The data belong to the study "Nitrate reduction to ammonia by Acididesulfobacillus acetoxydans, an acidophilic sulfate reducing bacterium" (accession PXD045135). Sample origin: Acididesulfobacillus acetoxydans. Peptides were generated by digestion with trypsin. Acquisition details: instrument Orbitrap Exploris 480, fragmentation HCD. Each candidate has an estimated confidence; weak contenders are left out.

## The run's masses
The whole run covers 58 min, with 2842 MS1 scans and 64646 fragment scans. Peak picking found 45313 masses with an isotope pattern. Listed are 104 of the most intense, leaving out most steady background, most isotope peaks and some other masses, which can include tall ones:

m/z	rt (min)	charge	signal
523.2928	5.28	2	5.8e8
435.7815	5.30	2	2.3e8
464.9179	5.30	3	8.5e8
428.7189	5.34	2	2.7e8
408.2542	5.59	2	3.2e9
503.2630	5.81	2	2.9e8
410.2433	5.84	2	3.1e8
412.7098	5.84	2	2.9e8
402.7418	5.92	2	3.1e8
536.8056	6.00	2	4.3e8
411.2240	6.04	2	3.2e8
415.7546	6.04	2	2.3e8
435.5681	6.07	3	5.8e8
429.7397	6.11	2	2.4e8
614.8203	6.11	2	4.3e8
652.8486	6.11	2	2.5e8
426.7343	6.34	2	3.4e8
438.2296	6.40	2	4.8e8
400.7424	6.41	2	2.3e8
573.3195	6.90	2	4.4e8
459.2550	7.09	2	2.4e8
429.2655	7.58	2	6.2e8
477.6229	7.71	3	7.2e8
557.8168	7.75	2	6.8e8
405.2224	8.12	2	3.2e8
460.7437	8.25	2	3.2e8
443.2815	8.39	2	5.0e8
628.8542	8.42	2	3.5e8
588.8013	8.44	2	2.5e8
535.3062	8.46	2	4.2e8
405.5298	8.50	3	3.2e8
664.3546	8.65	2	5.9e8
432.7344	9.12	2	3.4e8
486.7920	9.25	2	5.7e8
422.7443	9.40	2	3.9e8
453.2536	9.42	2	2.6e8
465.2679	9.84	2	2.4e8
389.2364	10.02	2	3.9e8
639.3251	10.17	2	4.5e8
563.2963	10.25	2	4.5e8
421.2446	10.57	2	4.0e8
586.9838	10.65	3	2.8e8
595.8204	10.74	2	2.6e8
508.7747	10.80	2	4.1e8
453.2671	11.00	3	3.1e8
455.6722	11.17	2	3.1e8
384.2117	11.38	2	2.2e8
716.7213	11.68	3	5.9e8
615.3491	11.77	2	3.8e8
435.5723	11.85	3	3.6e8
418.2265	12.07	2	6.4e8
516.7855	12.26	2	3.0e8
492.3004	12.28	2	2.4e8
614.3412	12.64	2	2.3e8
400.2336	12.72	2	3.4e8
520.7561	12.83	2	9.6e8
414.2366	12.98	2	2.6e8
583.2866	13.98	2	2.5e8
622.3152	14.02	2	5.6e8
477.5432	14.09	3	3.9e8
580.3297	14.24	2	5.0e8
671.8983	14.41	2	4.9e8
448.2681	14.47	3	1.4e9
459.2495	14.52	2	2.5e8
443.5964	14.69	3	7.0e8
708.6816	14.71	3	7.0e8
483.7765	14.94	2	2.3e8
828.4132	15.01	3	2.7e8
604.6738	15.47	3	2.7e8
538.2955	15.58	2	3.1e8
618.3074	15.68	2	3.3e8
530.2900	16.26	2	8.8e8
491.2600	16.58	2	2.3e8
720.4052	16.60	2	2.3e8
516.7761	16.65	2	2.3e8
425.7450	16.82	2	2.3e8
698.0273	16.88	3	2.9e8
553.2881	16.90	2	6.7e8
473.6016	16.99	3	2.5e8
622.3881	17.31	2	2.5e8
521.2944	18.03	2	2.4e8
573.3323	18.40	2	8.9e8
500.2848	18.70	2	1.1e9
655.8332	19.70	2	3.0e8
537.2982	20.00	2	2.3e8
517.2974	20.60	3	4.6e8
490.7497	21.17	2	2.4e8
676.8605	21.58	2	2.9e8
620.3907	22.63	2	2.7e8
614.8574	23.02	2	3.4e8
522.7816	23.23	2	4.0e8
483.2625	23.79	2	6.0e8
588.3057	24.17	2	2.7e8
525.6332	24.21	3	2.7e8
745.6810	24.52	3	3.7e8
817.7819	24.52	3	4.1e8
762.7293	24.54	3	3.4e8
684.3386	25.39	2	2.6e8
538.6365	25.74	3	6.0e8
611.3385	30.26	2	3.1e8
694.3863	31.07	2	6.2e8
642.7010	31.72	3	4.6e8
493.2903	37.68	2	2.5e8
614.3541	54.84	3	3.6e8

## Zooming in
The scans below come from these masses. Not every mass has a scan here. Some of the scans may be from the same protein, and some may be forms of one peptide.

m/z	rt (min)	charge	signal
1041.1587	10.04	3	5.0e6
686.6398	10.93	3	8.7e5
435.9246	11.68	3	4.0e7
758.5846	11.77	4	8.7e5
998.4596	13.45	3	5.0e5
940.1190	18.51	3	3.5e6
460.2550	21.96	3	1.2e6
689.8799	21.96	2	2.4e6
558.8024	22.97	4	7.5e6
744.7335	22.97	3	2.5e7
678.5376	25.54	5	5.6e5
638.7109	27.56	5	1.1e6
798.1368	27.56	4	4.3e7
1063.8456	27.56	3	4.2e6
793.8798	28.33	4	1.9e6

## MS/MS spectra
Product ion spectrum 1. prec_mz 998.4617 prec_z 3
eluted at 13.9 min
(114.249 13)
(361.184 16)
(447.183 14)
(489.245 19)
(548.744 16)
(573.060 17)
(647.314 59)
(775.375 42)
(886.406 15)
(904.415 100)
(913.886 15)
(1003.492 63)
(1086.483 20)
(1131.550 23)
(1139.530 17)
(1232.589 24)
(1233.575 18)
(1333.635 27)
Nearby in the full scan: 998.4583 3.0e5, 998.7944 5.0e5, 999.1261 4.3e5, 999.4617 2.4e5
Candidates:
1) EAGQAQMNKGAGTSAEETTQVEQGTGAEGR (0.90)
Protein: Uncharacterized protein (DEACI_1926, A0A8S0WFQ9)
Peak labels:
| m/z | ion |
|---|---|
| 361.18 | y3 |
| 489.25 | y5 |
| 647.31 | y7 |
| 775.38 | y8 |
| 904.42 | y9 |
| 1003.49 | y10 |
| 1131.55 | y11 |
| 1232.59 | y12 |
| 1333.64 | y13 |
| 1139.53 | y23(2+) |
| 1086.48 | b11 |
| 886.41 | y9-18 |

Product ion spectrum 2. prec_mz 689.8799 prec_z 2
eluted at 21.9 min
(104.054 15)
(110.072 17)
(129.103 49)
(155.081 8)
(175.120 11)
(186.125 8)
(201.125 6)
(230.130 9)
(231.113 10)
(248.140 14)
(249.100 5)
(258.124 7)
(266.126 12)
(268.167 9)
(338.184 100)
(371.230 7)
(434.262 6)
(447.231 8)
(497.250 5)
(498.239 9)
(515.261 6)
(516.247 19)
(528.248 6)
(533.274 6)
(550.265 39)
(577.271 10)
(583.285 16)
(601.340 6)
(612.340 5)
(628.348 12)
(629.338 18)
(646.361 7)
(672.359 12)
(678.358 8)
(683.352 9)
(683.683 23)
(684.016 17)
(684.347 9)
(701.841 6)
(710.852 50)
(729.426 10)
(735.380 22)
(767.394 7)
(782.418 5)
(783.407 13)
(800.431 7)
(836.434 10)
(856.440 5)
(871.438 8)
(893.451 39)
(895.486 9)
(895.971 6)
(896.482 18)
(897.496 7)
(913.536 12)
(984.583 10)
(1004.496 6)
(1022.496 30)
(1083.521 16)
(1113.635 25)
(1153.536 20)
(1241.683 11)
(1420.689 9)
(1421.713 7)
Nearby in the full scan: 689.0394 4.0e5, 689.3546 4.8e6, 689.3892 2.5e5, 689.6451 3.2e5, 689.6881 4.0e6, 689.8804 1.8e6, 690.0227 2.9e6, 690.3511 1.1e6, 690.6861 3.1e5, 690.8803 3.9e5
Candidates:
1) HQEAAIALLQER (0.90)
Protein: Uncharacterized protein (DEACI_1926, A0A8S0WFQ9)
Peak labels:
| m/z | ion |
|---|---|
| 175.12 | y1 |
| 729.43 | y6 |
| 913.54 | y8 |
| 984.58 | y9 |
| 1113.64 | y10 |
| 1241.68 | y11 |
| 266.13 | b2 |
| 612.34 | y11-18(2+) |
| 249.10 | b2-17 |
| 110.07 | H immonium |
Looks chimeric with: QFKEIPGIMEGTGKPDYR, 3+, precursor 689.35. Ions: y2 338.18, b4 533.27, y4 550.27, b5 646.36, y5 678.36, y6 735.38, b7 800.43, y8 893.45, y9 1022.50, y10 1153.54, y13 1420.69

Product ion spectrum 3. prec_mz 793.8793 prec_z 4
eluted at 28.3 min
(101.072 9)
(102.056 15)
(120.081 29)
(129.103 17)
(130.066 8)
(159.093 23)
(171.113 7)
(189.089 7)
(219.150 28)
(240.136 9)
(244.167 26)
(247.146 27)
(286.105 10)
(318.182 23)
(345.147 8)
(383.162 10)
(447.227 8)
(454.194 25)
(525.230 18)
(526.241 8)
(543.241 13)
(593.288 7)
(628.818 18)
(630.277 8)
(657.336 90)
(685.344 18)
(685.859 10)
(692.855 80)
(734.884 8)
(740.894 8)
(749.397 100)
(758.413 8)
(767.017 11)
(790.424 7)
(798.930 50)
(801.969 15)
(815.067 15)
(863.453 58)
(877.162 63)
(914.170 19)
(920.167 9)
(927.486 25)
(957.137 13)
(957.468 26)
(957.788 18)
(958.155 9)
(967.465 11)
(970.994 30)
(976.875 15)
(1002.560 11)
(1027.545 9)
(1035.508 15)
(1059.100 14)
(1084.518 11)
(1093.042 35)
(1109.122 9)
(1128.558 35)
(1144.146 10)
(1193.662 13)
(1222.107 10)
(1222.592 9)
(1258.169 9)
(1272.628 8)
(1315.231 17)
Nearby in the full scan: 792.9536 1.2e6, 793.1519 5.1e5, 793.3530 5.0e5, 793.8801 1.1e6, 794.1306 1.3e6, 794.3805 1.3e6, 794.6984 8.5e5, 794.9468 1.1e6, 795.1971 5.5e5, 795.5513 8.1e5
Candidates:
1) ESSPAASTWADESQEVLAGTGERELGGN(-nh3)GRK (0.30)
2) none of these (0.70)
Protein: Uncharacterized protein (DEACI_1926, A0A8S0WFQ9), if the peptide is right
Peak labels:
| m/z | ion |
|---|---|
| 628.82 | y12(2+) |
| 657.34 | y13(2+) |
| 692.86 | y14(2+) |
| 749.40 | y15(2+) |
| 798.93 | y16(2+) |
| 863.45 | y17(2+) |
| 927.49 | y18(2+) |
| 970.99 | y19(2+) |
| 1035.51 | y20(2+) |
| 1093.04 | y21(2+) |
| 1128.56 | y22(2+) |
| 957.14 | y28(3+) |
| 543.24 | b6 |
| 630.28 | b7 |
| 129.10 | y1-18 |
| 740.89 | y15-17(2+) |
| 790.42 | y16-17(2+) |
| 1084.52 | y21-17(2+) |
| 286.11 | b3-18 |
| 383.16 | b4-18 |
| 454.19 | b5-18 |
| 525.23 | b6-18 |
| 102.06 | a1 |
| 189.09 | a2 |
| 171.11 | int LG |
| 240.14 | int PAA |
| 101.07 | Q immonium |
| 159.09 | W immonium |
| 957.47 | y28(3+) 13C |

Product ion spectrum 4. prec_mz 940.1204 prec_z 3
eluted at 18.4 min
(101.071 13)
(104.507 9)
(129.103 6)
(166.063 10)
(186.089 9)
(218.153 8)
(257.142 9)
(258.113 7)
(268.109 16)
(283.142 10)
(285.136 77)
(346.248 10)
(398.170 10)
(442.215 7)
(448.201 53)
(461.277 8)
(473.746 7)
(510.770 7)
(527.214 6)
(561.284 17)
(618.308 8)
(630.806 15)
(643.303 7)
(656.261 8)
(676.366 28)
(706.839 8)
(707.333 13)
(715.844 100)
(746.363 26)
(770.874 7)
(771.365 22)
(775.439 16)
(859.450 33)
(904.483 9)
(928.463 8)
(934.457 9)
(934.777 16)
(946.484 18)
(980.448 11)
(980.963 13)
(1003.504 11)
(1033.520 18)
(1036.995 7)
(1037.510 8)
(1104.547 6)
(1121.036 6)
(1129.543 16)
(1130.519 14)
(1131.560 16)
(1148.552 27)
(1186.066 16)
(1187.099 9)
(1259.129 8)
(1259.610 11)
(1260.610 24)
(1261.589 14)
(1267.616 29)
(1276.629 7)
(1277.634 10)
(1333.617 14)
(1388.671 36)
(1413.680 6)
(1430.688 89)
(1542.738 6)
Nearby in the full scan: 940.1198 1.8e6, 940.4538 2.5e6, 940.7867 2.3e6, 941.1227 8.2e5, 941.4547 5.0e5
Candidates:
1) FHYLGQLSGQEQPGQDEEVSQDKAK (0.99)
Protein: Uncharacterized protein (DEACI_1926, A0A8S0WFQ9)
Peak labels:
| m/z | ion |
|---|---|
| 218.15 | y2 |
| 346.25 | y3 |
| 461.28 | y4 |
| 676.37 | y6 |
| 775.44 | y7 |
| 904.48 | y8 |
| 1033.52 | y9 |
| 1148.55 | y10 |
| 1276.63 | y11 |
| 1333.62 | y12 |
| 1430.69 | y13 |
| 715.84 | y13(2+) |
| 980.45 | y18(2+) |
| 1037.00 | y19(2+) |
| 1129.54 | y21(2+) |
| 1186.07 | y22(2+) |
| 1267.62 | y23(2+) |
| 285.14 | b2 |
| 448.20 | b3 |
| 561.28 | b4 |
| 618.31 | b5 |
| 746.36 | b6 |
| 859.45 | b7 |
| 946.48 | b8 |
| 473.75 | b8(2+) |
| 1003.50 | b9 |
| 1131.56 | b10 |
| 1260.61 | b11 |
| 630.81 | b11(2+) |
| 1388.67 | b12 |
| 1542.74 | b14 |
| 129.10 | y1-18 |
| 1413.68 | y13-17 |
| 706.84 | y13-18(2+) |
| 707.33 | y13-17(2+) |
| 770.87 | y14-18(2+) |
| 771.37 | y14-17(2+) |
| 1121.04 | y21-17(2+) |
| 928.46 | b8-18 |
| 257.14 | a2 |
| 934.46 | precursor-17(3+) |
| 186.09 | int GQ |
| 283.14 | int QPG |
| 398.17 | int PGQD |
| 527.21 | int PGQDE |
| 101.07 | Q immonium |
| 1277.63 | y11 13C |

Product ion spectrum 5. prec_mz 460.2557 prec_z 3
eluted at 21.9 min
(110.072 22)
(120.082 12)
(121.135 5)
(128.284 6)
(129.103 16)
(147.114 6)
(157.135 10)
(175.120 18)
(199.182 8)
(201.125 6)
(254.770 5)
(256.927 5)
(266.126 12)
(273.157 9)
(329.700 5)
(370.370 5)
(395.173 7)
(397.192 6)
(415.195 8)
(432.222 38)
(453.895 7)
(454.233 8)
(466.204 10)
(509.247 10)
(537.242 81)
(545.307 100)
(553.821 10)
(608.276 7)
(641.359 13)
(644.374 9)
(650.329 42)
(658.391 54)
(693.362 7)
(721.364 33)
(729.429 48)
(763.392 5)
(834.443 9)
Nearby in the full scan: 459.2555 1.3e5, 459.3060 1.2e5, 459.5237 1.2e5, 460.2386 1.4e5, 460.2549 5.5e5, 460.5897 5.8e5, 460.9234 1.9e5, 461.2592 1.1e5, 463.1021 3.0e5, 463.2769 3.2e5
The same neutral mass as scan 2, at another charge and at about the same time. Recurring here: that scan's b2, y1 and y6.
Candidates:
1) HQEAAIALLQER (0.99)
Protein: Uncharacterized protein (DEACI_1926, A0A8S0WFQ9)
Peak labels:
| m/z | ion |
|---|---|
| 175.12 | y1 |
| 432.22 | y3 |
| 545.31 | y4 |
| 273.16 | y4(2+) |
| 658.39 | y5 |
| 329.70 | y5(2+) |
| 729.43 | y6 |
| 266.13 | b2 |
| 395.17 | b3 |
| 466.20 | b4 |
| 537.24 | b5 |
| 650.33 | b6 |
| 721.36 | b7 |
| 834.44 | b8 |
| 415.20 | y3-17 |
| 641.36 | y5-17 |
| 509.25 | a5 |
| 110.07 | H immonium |

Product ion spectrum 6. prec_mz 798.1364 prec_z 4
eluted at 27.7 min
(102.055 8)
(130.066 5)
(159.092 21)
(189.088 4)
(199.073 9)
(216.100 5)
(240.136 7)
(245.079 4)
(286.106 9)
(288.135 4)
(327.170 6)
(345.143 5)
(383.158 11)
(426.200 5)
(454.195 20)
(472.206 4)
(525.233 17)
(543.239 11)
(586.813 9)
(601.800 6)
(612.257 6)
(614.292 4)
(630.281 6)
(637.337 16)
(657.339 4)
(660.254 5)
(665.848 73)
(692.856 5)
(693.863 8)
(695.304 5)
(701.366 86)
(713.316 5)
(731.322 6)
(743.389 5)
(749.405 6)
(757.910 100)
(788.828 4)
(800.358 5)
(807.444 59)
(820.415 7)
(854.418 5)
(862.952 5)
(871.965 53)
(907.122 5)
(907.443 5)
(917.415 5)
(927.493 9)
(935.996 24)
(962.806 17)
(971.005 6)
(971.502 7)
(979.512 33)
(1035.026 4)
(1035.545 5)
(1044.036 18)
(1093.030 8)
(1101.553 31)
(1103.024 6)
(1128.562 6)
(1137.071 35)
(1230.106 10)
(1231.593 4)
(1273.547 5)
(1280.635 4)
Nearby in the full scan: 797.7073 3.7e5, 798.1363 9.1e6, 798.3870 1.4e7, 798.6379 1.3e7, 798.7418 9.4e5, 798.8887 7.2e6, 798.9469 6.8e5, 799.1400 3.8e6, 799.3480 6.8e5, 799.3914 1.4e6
Candidates:
1) ESSPAASTWADESQEVLAGTGERELGGNGRK (0.99)
Protein: Uncharacterized protein (DEACI_1926, A0A8S0WFQ9)
Peak labels:
| m/z | ion |
|---|---|
| 586.81 | y11(2+) |
| 637.34 | y12(2+) |
| 665.85 | y13(2+) |
| 701.37 | y14(2+) |
| 757.91 | y15(2+) |
| 807.44 | y16(2+) |
| 871.97 | y17(2+) |
| 936.00 | y18(2+) |
| 979.51 | y19(2+) |
| 1044.04 | y20(2+) |
| 1101.55 | y21(2+) |
| 1137.07 | y22(2+) |
| 1230.11 | y23(2+) |
| 820.42 | y23(3+) |
| 1280.64 | y24(2+) |
| 962.81 | y28(3+) |
| 472.21 | b5 |
| 543.24 | b6 |
| 630.28 | b7 |
| 731.32 | b8 |
| 657.34 | y13-17(2+) |
| 692.86 | y14-17(2+) |
| 862.95 | y17-18(2+) |
| 971.01 | y19-17(2+) |
| 1035.03 | y20-18(2+) |
| 1093.03 | y21-17(2+) |
| 1128.56 | y22-17(2+) |
| 199.07 | b2-18 |
| 286.11 | b3-18 |
| 383.16 | b4-18 |
| 454.20 | b5-18 |
| 525.23 | b6-18 |
| 713.32 | b8-18 |
| 102.06 | a1 |
| 189.09 | a2 |
| 216.10 | int SQ |
| 240.14 | int PAA |
| 245.08 | int DE |
| 288.14 | int TW |
| 327.17 | int SPAA |
| 345.14 | int ESQ |
| 614.29 | int PAASTW |
| 159.09 | W immonium |
| 971.50 | y19-17(2+) 13C |

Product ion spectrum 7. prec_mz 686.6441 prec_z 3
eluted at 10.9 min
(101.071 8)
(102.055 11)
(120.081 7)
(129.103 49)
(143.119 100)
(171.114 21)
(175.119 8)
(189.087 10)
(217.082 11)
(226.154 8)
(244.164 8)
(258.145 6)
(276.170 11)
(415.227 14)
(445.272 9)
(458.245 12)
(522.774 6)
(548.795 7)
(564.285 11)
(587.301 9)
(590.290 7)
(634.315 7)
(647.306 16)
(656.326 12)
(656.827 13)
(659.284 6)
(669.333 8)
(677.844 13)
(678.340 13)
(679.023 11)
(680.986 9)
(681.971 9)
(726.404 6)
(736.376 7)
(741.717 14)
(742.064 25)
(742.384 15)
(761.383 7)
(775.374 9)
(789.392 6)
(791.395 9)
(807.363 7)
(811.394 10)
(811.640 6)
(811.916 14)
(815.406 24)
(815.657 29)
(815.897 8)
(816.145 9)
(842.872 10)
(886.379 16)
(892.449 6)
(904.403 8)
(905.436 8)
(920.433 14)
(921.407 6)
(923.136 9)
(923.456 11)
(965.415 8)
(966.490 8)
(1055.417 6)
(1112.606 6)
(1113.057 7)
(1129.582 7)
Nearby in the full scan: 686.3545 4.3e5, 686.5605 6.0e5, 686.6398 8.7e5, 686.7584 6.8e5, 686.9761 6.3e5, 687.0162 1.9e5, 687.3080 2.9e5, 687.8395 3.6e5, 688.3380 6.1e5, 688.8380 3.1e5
Candidates:
1) GAGTSAEETTQVEQGTGAEGR and a sodium ion in place of a proton (+21.982 Da), position not fixed by the fragments (0.40)
2) none of these (0.60)
Protein: Uncharacterized protein (DEACI_1926, A0A8S0WFQ9), if the peptide is right
Peak labels:
| m/z | ion |
|---|---|
| 175.12 | y1 |
| 590.29 | y6 |
| 647.31 | y7 |
| 775.37 | y8 |
| 904.40 | y9 |
| 807.36 | y15(2+) |
| 842.87 | y16(2+) |
| 886.38 | y17(2+) |
| 965.42 | y19(2+) |
| 1055.42 | b11 |
| 101.07 | a2 |
| 102.06 | E immonium |

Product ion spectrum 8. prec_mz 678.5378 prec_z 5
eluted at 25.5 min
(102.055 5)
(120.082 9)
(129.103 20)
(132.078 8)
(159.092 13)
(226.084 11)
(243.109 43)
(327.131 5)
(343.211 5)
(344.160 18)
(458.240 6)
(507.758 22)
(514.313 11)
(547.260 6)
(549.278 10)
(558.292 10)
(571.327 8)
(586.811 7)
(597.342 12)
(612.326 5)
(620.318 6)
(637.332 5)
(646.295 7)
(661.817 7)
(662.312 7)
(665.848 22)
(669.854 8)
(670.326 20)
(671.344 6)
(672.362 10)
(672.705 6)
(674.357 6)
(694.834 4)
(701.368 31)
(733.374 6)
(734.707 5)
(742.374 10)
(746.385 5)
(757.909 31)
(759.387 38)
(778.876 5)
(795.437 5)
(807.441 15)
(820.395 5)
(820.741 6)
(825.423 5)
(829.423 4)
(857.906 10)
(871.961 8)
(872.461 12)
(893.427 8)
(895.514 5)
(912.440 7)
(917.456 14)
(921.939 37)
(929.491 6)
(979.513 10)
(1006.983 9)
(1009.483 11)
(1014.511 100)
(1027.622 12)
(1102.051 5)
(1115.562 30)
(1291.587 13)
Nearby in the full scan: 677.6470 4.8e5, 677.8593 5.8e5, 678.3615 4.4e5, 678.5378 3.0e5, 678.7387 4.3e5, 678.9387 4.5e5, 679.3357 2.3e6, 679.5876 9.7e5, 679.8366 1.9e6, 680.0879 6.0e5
Relative to scan 6, this peptide measures about 199.14 Da heavier. The peaks in common include scan 6's y11(2+), y12(2+), y13(2+), y14(2+), y15(2+), y16(2+), y17(2+) and y19(2+). Moved by the same mass: that scan's b5 to 671.34 (b7 here), b6 to 742.37 (b8 here).
Candidates:
1) AKESSPAASTWADESQEVLAGTGERELGGNGRK (0.90)
Protein: Uncharacterized protein (DEACI_1926, A0A8S0WFQ9)
Peak labels:
| m/z | ion |
|---|---|
| 558.29 | y10(2+) |
| 586.81 | y11(2+) |
| 637.33 | y12(2+) |
| 665.85 | y13(2+) |
| 701.37 | y14(2+) |
| 757.91 | y15(2+) |
| 807.44 | y16(2+) |
| 871.96 | y17(2+) |
| 979.51 | y19(2+) |
| 734.71 | y21(3+) |
| 820.40 | y23(3+) |
| 671.34 | b7 |
| 742.37 | b8 |
| 129.10 | y1-18 |
| 343.21 | y3-17 |
| 912.44 | b10-18 |
| 102.06 | E immonium |
| 159.09 | W immonium |
| 872.46 | y17(2+) 13C |
Looks chimeric with: NQTPPAEWTWK, 2+, precursor 679.33. Ions: b2 243.11, y4 620.32, y7 917.46, y8 1014.51, y9 1115.56

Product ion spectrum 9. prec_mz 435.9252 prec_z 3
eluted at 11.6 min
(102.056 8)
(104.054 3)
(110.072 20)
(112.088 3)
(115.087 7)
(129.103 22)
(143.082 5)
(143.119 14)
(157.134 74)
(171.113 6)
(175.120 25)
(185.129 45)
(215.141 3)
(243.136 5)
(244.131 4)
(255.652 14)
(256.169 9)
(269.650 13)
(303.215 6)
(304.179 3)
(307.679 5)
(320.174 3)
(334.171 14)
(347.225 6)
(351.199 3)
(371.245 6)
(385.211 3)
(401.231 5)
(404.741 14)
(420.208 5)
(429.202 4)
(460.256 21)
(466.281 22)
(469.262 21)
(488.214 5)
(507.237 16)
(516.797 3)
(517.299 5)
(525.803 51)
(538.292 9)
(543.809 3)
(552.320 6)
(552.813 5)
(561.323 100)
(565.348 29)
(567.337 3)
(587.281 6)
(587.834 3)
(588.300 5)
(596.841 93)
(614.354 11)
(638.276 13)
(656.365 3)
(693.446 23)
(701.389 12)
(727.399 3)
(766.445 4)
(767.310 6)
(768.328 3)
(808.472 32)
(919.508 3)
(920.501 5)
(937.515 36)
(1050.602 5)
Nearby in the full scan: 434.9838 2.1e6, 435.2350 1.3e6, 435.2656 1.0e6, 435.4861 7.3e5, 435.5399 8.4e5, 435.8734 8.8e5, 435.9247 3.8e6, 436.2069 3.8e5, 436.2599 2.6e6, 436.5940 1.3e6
Candidates:
1) LAALEDKVYKR (0.99)
Protein: Uncharacterized protein (DEACI_1926, A0A8S0WFQ9)
Peak labels:
| m/z | ion |
|---|---|
| 175.12 | y1 |
| 303.22 | y2 |
| 466.28 | y3 |
| 565.35 | y4 |
| 693.45 | y5 |
| 347.23 | y5(2+) |
| 808.47 | y6 |
| 404.74 | y6(2+) |
| 937.52 | y7 |
| 469.26 | y7(2+) |
| 1050.60 | y8 |
| 525.80 | y8(2+) |
| 561.32 | y9(2+) |
| 596.84 | y10(2+) |
| 185.13 | b2 |
| 256.17 | b3 |
| 919.51 | y7-18 |
| 460.26 | y7-18(2+) |
| 516.80 | y8-18(2+) |
| 552.32 | y9-18(2+) |
| 552.81 | y9-17(2+) |
| 587.83 | y10-18(2+) |
| 157.13 | a2 |
| 115.09 | int AA-28 |
| 143.08 | int AA |
| 215.14 | int LE-28 |
| 243.14 | int LE |
| 244.13 | int DK |
| 385.21 | int AALE |
| 429.20 | int ALED |
| 102.06 | E immonium |
| 112.09 | R-17 immonium |
Looks chimeric with: RFPHEMSGGMR, 3+, precursor 435.54. Ions: b2 304.18, b3 401.23, y4 420.21, y5 507.24, b4 538.29, y6 638.28

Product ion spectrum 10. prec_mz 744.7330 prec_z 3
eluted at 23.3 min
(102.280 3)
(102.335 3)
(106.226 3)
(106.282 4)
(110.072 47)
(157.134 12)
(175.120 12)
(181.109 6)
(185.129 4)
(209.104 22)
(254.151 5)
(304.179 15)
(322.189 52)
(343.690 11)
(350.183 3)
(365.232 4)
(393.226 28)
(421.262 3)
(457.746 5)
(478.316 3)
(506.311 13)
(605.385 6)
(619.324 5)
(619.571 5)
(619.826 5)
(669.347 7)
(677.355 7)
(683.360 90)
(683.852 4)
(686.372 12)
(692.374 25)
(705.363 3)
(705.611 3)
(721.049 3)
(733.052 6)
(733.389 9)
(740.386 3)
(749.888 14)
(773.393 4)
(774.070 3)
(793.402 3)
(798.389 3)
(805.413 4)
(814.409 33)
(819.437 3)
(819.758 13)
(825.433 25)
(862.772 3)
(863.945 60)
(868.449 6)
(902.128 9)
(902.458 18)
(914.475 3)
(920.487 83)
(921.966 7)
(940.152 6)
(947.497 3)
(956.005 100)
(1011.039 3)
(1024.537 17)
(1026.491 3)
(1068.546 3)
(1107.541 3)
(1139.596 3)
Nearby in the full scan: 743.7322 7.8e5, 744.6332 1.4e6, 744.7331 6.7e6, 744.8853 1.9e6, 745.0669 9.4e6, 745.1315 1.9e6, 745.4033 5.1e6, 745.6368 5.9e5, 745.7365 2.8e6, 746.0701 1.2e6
Candidates:
1) AIHALVEDQVLEVEPGRNSR (0.99)
Protein: Uncharacterized protein (DEACI_1926, A0A8S0WFQ9)
Peak labels:
| m/z | ion |
|---|---|
| 175.12 | y1 |
| 686.37 | y6 |
| 343.69 | y6(2+) |
| 457.75 | y8(2+) |
| 692.37 | y12(2+) |
| 749.89 | y13(2+) |
| 814.41 | y14(2+) |
| 863.95 | y15(2+) |
| 920.49 | y16(2+) |
| 956.01 | y17(2+) |
| 1024.54 | y18(2+) |
| 683.36 | y18(3+) |
| 721.05 | y19(3+) |
| 185.13 | b2 |
| 322.19 | b3 |
| 393.23 | b4 |
| 506.31 | b5 |
| 605.39 | b6 |
| 669.35 | y6-17 |
| 798.39 | y7-17 |
| 1139.60 | y10-17 |
| 619.83 | y11-17(2+) |
| 947.50 | y17-17(2+) |
| 304.18 | b3-18 |
| 157.13 | a2 |
| 365.23 | a4 |
| 478.32 | a5 |
| 181.11 | int HA-28 |
| 209.10 | int HA |
| 110.07 | H immonium |

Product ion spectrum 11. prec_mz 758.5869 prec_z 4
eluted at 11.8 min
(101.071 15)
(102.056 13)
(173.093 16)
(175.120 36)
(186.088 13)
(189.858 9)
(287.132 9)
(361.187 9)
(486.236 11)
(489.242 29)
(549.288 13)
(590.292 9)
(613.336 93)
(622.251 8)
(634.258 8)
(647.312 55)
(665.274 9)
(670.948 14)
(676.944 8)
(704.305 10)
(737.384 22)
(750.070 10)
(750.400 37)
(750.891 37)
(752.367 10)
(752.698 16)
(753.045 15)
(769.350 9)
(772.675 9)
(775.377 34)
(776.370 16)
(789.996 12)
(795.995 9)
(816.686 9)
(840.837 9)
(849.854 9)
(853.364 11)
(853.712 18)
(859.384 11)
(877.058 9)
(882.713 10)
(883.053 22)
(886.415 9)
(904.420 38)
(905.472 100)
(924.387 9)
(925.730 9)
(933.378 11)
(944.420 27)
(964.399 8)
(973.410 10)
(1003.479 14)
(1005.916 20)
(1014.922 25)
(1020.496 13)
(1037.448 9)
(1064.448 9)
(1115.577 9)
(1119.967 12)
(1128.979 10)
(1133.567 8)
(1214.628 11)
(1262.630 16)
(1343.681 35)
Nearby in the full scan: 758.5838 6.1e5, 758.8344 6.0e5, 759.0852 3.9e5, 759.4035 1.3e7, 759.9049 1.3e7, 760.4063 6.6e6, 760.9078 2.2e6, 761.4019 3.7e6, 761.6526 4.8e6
Candidates:
1) EAGQAQMNKGAGTSAEETTQVEQGTGAEGR + a potassium ion in place of a proton (+37.956 Da) (site open) (0.40)
2) none of these (0.60)
Protein: Uncharacterized protein (DEACI_1926, A0A8S0WFQ9), if the peptide is right
Peak labels:
| m/z | ion |
|---|---|
| 175.12 | y1 |
| 361.19 | y3 |
| 489.24 | y5 |
| 590.29 | y6 |
| 647.31 | y7 |
| 775.38 | y8 |
| 904.42 | y9 |
| 1003.48 | y10 |
| 973.41 | y19(2+) |
| 1037.45 | y21(2+) |
| 772.68 | y23(3+) |
| 882.71 | y26(3+) |
| 944.42 | y28(3+) |
| 849.85 | b17(2+) |
| 1014.92 | b20(2+) |
| 1064.45 | b21(2+) |
| 1128.98 | b22(2+) |
| 287.13 | y6-17(2+) |
| 886.42 | y9-18 |
| 964.40 | y19-18(2+) |
| 840.84 | b17-18(2+) |
| 1005.92 | b20-18(2+) |
| 1119.97 | b22-18(2+) |
| 102.06 | a1 |
| 173.09 | a2 |
| 186.09 | int GAG |
| 101.07 | Q immonium |
| 883.05 | y26(3+) 13C |

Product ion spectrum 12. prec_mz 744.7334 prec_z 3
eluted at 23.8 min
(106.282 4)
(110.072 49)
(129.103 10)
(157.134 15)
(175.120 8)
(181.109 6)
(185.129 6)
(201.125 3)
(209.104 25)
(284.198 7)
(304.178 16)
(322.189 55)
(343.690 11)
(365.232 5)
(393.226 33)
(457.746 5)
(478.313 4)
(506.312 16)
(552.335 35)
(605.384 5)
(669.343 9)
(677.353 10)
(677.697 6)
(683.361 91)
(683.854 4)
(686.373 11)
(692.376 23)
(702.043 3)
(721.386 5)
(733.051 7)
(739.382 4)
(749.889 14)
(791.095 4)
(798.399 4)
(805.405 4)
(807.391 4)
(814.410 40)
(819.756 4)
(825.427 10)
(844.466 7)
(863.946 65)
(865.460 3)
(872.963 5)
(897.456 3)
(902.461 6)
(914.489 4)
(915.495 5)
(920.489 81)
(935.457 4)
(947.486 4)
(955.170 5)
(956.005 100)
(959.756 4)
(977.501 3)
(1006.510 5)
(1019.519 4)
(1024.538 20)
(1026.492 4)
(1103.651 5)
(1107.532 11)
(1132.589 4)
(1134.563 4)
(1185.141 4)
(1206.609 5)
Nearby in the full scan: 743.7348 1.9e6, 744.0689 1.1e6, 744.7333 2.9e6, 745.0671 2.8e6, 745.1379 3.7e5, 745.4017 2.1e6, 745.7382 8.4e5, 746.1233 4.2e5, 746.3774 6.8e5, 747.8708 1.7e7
Same precursor as scan 10. The peaks in common include scan 10's y12(2+), y13(2+), y14(2+), y15(2+), y16(2+), y17(2+), y18(2+) and y18(3+).
Candidates:
1) AIHALVEDQVLEVEPGRNSR (0.99)
Protein: Uncharacterized protein (DEACI_1926, A0A8S0WFQ9)
Peak labels:
| m/z | ion |
|---|---|
| 175.12 | y1 |
| 686.37 | y6 |
| 343.69 | y6(2+) |
| 914.49 | y8 |
| 457.75 | y8(2+) |
| 692.38 | y12(2+) |
| 749.89 | y13(2+) |
| 814.41 | y14(2+) |
| 863.95 | y15(2+) |
| 920.49 | y16(2+) |
| 956.01 | y17(2+) |
| 1024.54 | y18(2+) |
| 683.36 | y18(3+) |
| 185.13 | b2 |
| 322.19 | b3 |
| 393.23 | b4 |
| 506.31 | b5 |
| 605.38 | b6 |
| 669.34 | y6-17 |
| 897.46 | y8-17 |
| 805.41 | y14-18(2+) |
| 947.49 | y17-17(2+) |
| 304.18 | b3-18 |
| 157.13 | a2 |
| 365.23 | a4 |
| 478.31 | a5 |
| 181.11 | int HA-28 |
| 209.10 | int HA |
| 284.20 | int ALV |
| 110.07 | H immonium |

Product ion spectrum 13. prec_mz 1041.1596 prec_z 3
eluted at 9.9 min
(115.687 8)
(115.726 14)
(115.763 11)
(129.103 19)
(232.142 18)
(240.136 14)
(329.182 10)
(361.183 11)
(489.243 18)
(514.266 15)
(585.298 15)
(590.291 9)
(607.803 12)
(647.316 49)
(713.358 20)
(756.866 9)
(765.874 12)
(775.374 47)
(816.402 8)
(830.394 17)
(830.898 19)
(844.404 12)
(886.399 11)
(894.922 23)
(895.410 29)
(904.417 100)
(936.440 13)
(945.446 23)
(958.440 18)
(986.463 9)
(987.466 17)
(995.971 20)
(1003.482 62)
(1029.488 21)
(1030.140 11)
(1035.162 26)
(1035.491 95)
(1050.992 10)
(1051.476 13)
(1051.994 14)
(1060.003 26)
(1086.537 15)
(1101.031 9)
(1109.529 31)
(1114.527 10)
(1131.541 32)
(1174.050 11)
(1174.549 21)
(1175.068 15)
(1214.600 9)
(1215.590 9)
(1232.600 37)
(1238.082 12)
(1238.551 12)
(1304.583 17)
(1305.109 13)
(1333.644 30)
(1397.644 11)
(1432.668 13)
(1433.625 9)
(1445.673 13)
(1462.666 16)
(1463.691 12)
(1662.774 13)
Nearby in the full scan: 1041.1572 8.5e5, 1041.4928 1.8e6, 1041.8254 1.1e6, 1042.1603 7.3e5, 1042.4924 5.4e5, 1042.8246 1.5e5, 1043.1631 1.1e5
Against scan 1, the neutral mass is about 128.09 Da heavier. The peaks in common include that scan's y5, y7, y8, y9, y10, y11, y12 and y13. Shifted by that mass: that scan's b11 to 1214.60 (b12 here).
Candidates:
1) KEAGQAQMNKGAGTSAEETTQVEQGTGAEGR (0.99)
Protein: Uncharacterized protein (DEACI_1926, A0A8S0WFQ9)
Peak labels:
| m/z | ion |
|---|---|
| 232.14 | y2 |
| 361.18 | y3 |
| 489.24 | y5 |
| 590.29 | y6 |
| 647.32 | y7 |
| 775.37 | y8 |
| 904.42 | y9 |
| 1003.48 | y10 |
| 1131.54 | y11 |
| 1232.60 | y12 |
| 1333.64 | y13 |
| 1462.67 | y14 |
| 1662.77 | y16 |
| 1304.58 | y26(2+) |
| 1432.67 | y29(2+) |
| 329.18 | b3 |
| 514.27 | b5 |
| 585.30 | b6 |
| 713.36 | b7 |
| 844.40 | b8 |
| 958.44 | b9 |
| 1086.54 | b10 |
| 1214.60 | b12 |
| 607.80 | b12(2+) |
| 765.87 | b16(2+) |
| 830.39 | b17(2+) |
| 894.92 | b18(2+) |
| 945.45 | b19(2+) |
| 995.97 | b20(2+) |
| 1060.00 | b21(2+) |
| 1109.53 | b22(2+) |
| 1174.05 | b23(2+) |
| 1238.08 | b24(2+) |
| 1445.67 | b29(2+) |
| 886.40 | y9-18 |
| 986.46 | y10-17 |
| 1114.53 | y11-17 |
| 240.14 | b2-18 |
| 756.87 | b16-18(2+) |
| 936.44 | b19-18(2+) |
| 987.47 | b20-17(2+) |
| 1050.99 | b21-18(2+) |
| 1051.48 | b21-17(2+) |
| 1101.03 | b22-17(2+) |
| 816.40 | a8 |
| 1035.16 | precursor-18(3+) |
| 1035.49 | precursor-17(3+) |
| 830.90 | b17(2+) 13C |
| 1174.55 | b23(2+) 13C |

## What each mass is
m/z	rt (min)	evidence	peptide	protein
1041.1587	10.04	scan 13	KEAGQAQMNKGAGTSAEETTQVEQGTGAEGR	Uncharacterized protein (A0A8S0WFQ9)
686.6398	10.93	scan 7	GAGTSAEETTQVEQGTGAEGR with a sodium ion in place of a proton (+21.982 Da) (unlocalised) (only a guess)	Uncharacterized protein (A0A8S0WFQ9), if the peptide is right
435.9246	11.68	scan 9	LAALEDKVYKR	Uncharacterized protein (A0A8S0WFQ9)
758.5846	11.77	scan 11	EAGQAQMNKGAGTSAEETTQVEQGTGAEGR + a potassium ion in place of a proton (+37.956 Da) (site open) (only a guess)	Uncharacterized protein (A0A8S0WFQ9), if the peptide is right
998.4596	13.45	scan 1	EAGQAQMNKGAGTSAEETTQVEQGTGAEGR	Uncharacterized protein (A0A8S0WFQ9)
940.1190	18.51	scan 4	FHYLGQLSGQEQPGQDEEVSQDKAK	Uncharacterized protein (A0A8S0WFQ9)
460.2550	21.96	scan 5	HQEAAIALLQER	Uncharacterized protein (A0A8S0WFQ9)
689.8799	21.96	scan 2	HQEAAIALLQER	Uncharacterized protein (A0A8S0WFQ9)
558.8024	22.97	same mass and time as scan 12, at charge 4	AIHALVEDQVLEVEPGRNSR	Uncharacterized protein (A0A8S0WFQ9)
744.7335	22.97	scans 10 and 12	AIHALVEDQVLEVEPGRNSR	Uncharacterized protein (A0A8S0WFQ9)
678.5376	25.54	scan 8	AKESSPAASTWADESQEVLAGTGERELGGNGRK	Uncharacterized protein (A0A8S0WFQ9)
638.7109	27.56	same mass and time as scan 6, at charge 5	ESSPAASTWADESQEVLAGTGERELGGNGRK	Uncharacterized protein (A0A8S0WFQ9)
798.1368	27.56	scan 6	ESSPAASTWADESQEVLAGTGERELGGNGRK	Uncharacterized protein (A0A8S0WFQ9)
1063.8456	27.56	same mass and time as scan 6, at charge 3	ESSPAASTWADESQEVLAGTGERELGGNGRK	Uncharacterized protein (A0A8S0WFQ9)
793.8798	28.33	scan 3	ESSPAASTWADESQEVLAGTGERELGGN(-nh3)GRK (only a guess)	Uncharacterized protein (A0A8S0WFQ9), if the peptide is right

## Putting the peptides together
- Scans 1, 2, 4, 5, 6, 8, 9, 10, 12 and 13: 8 peptides of Uncharacterized protein (DEACI_1926, A0A8S0WFQ9). These scans cover residues 48-67, 71-156 and 201-223 of its 223 residues. Scans 3, 7 and 11 may belong here too.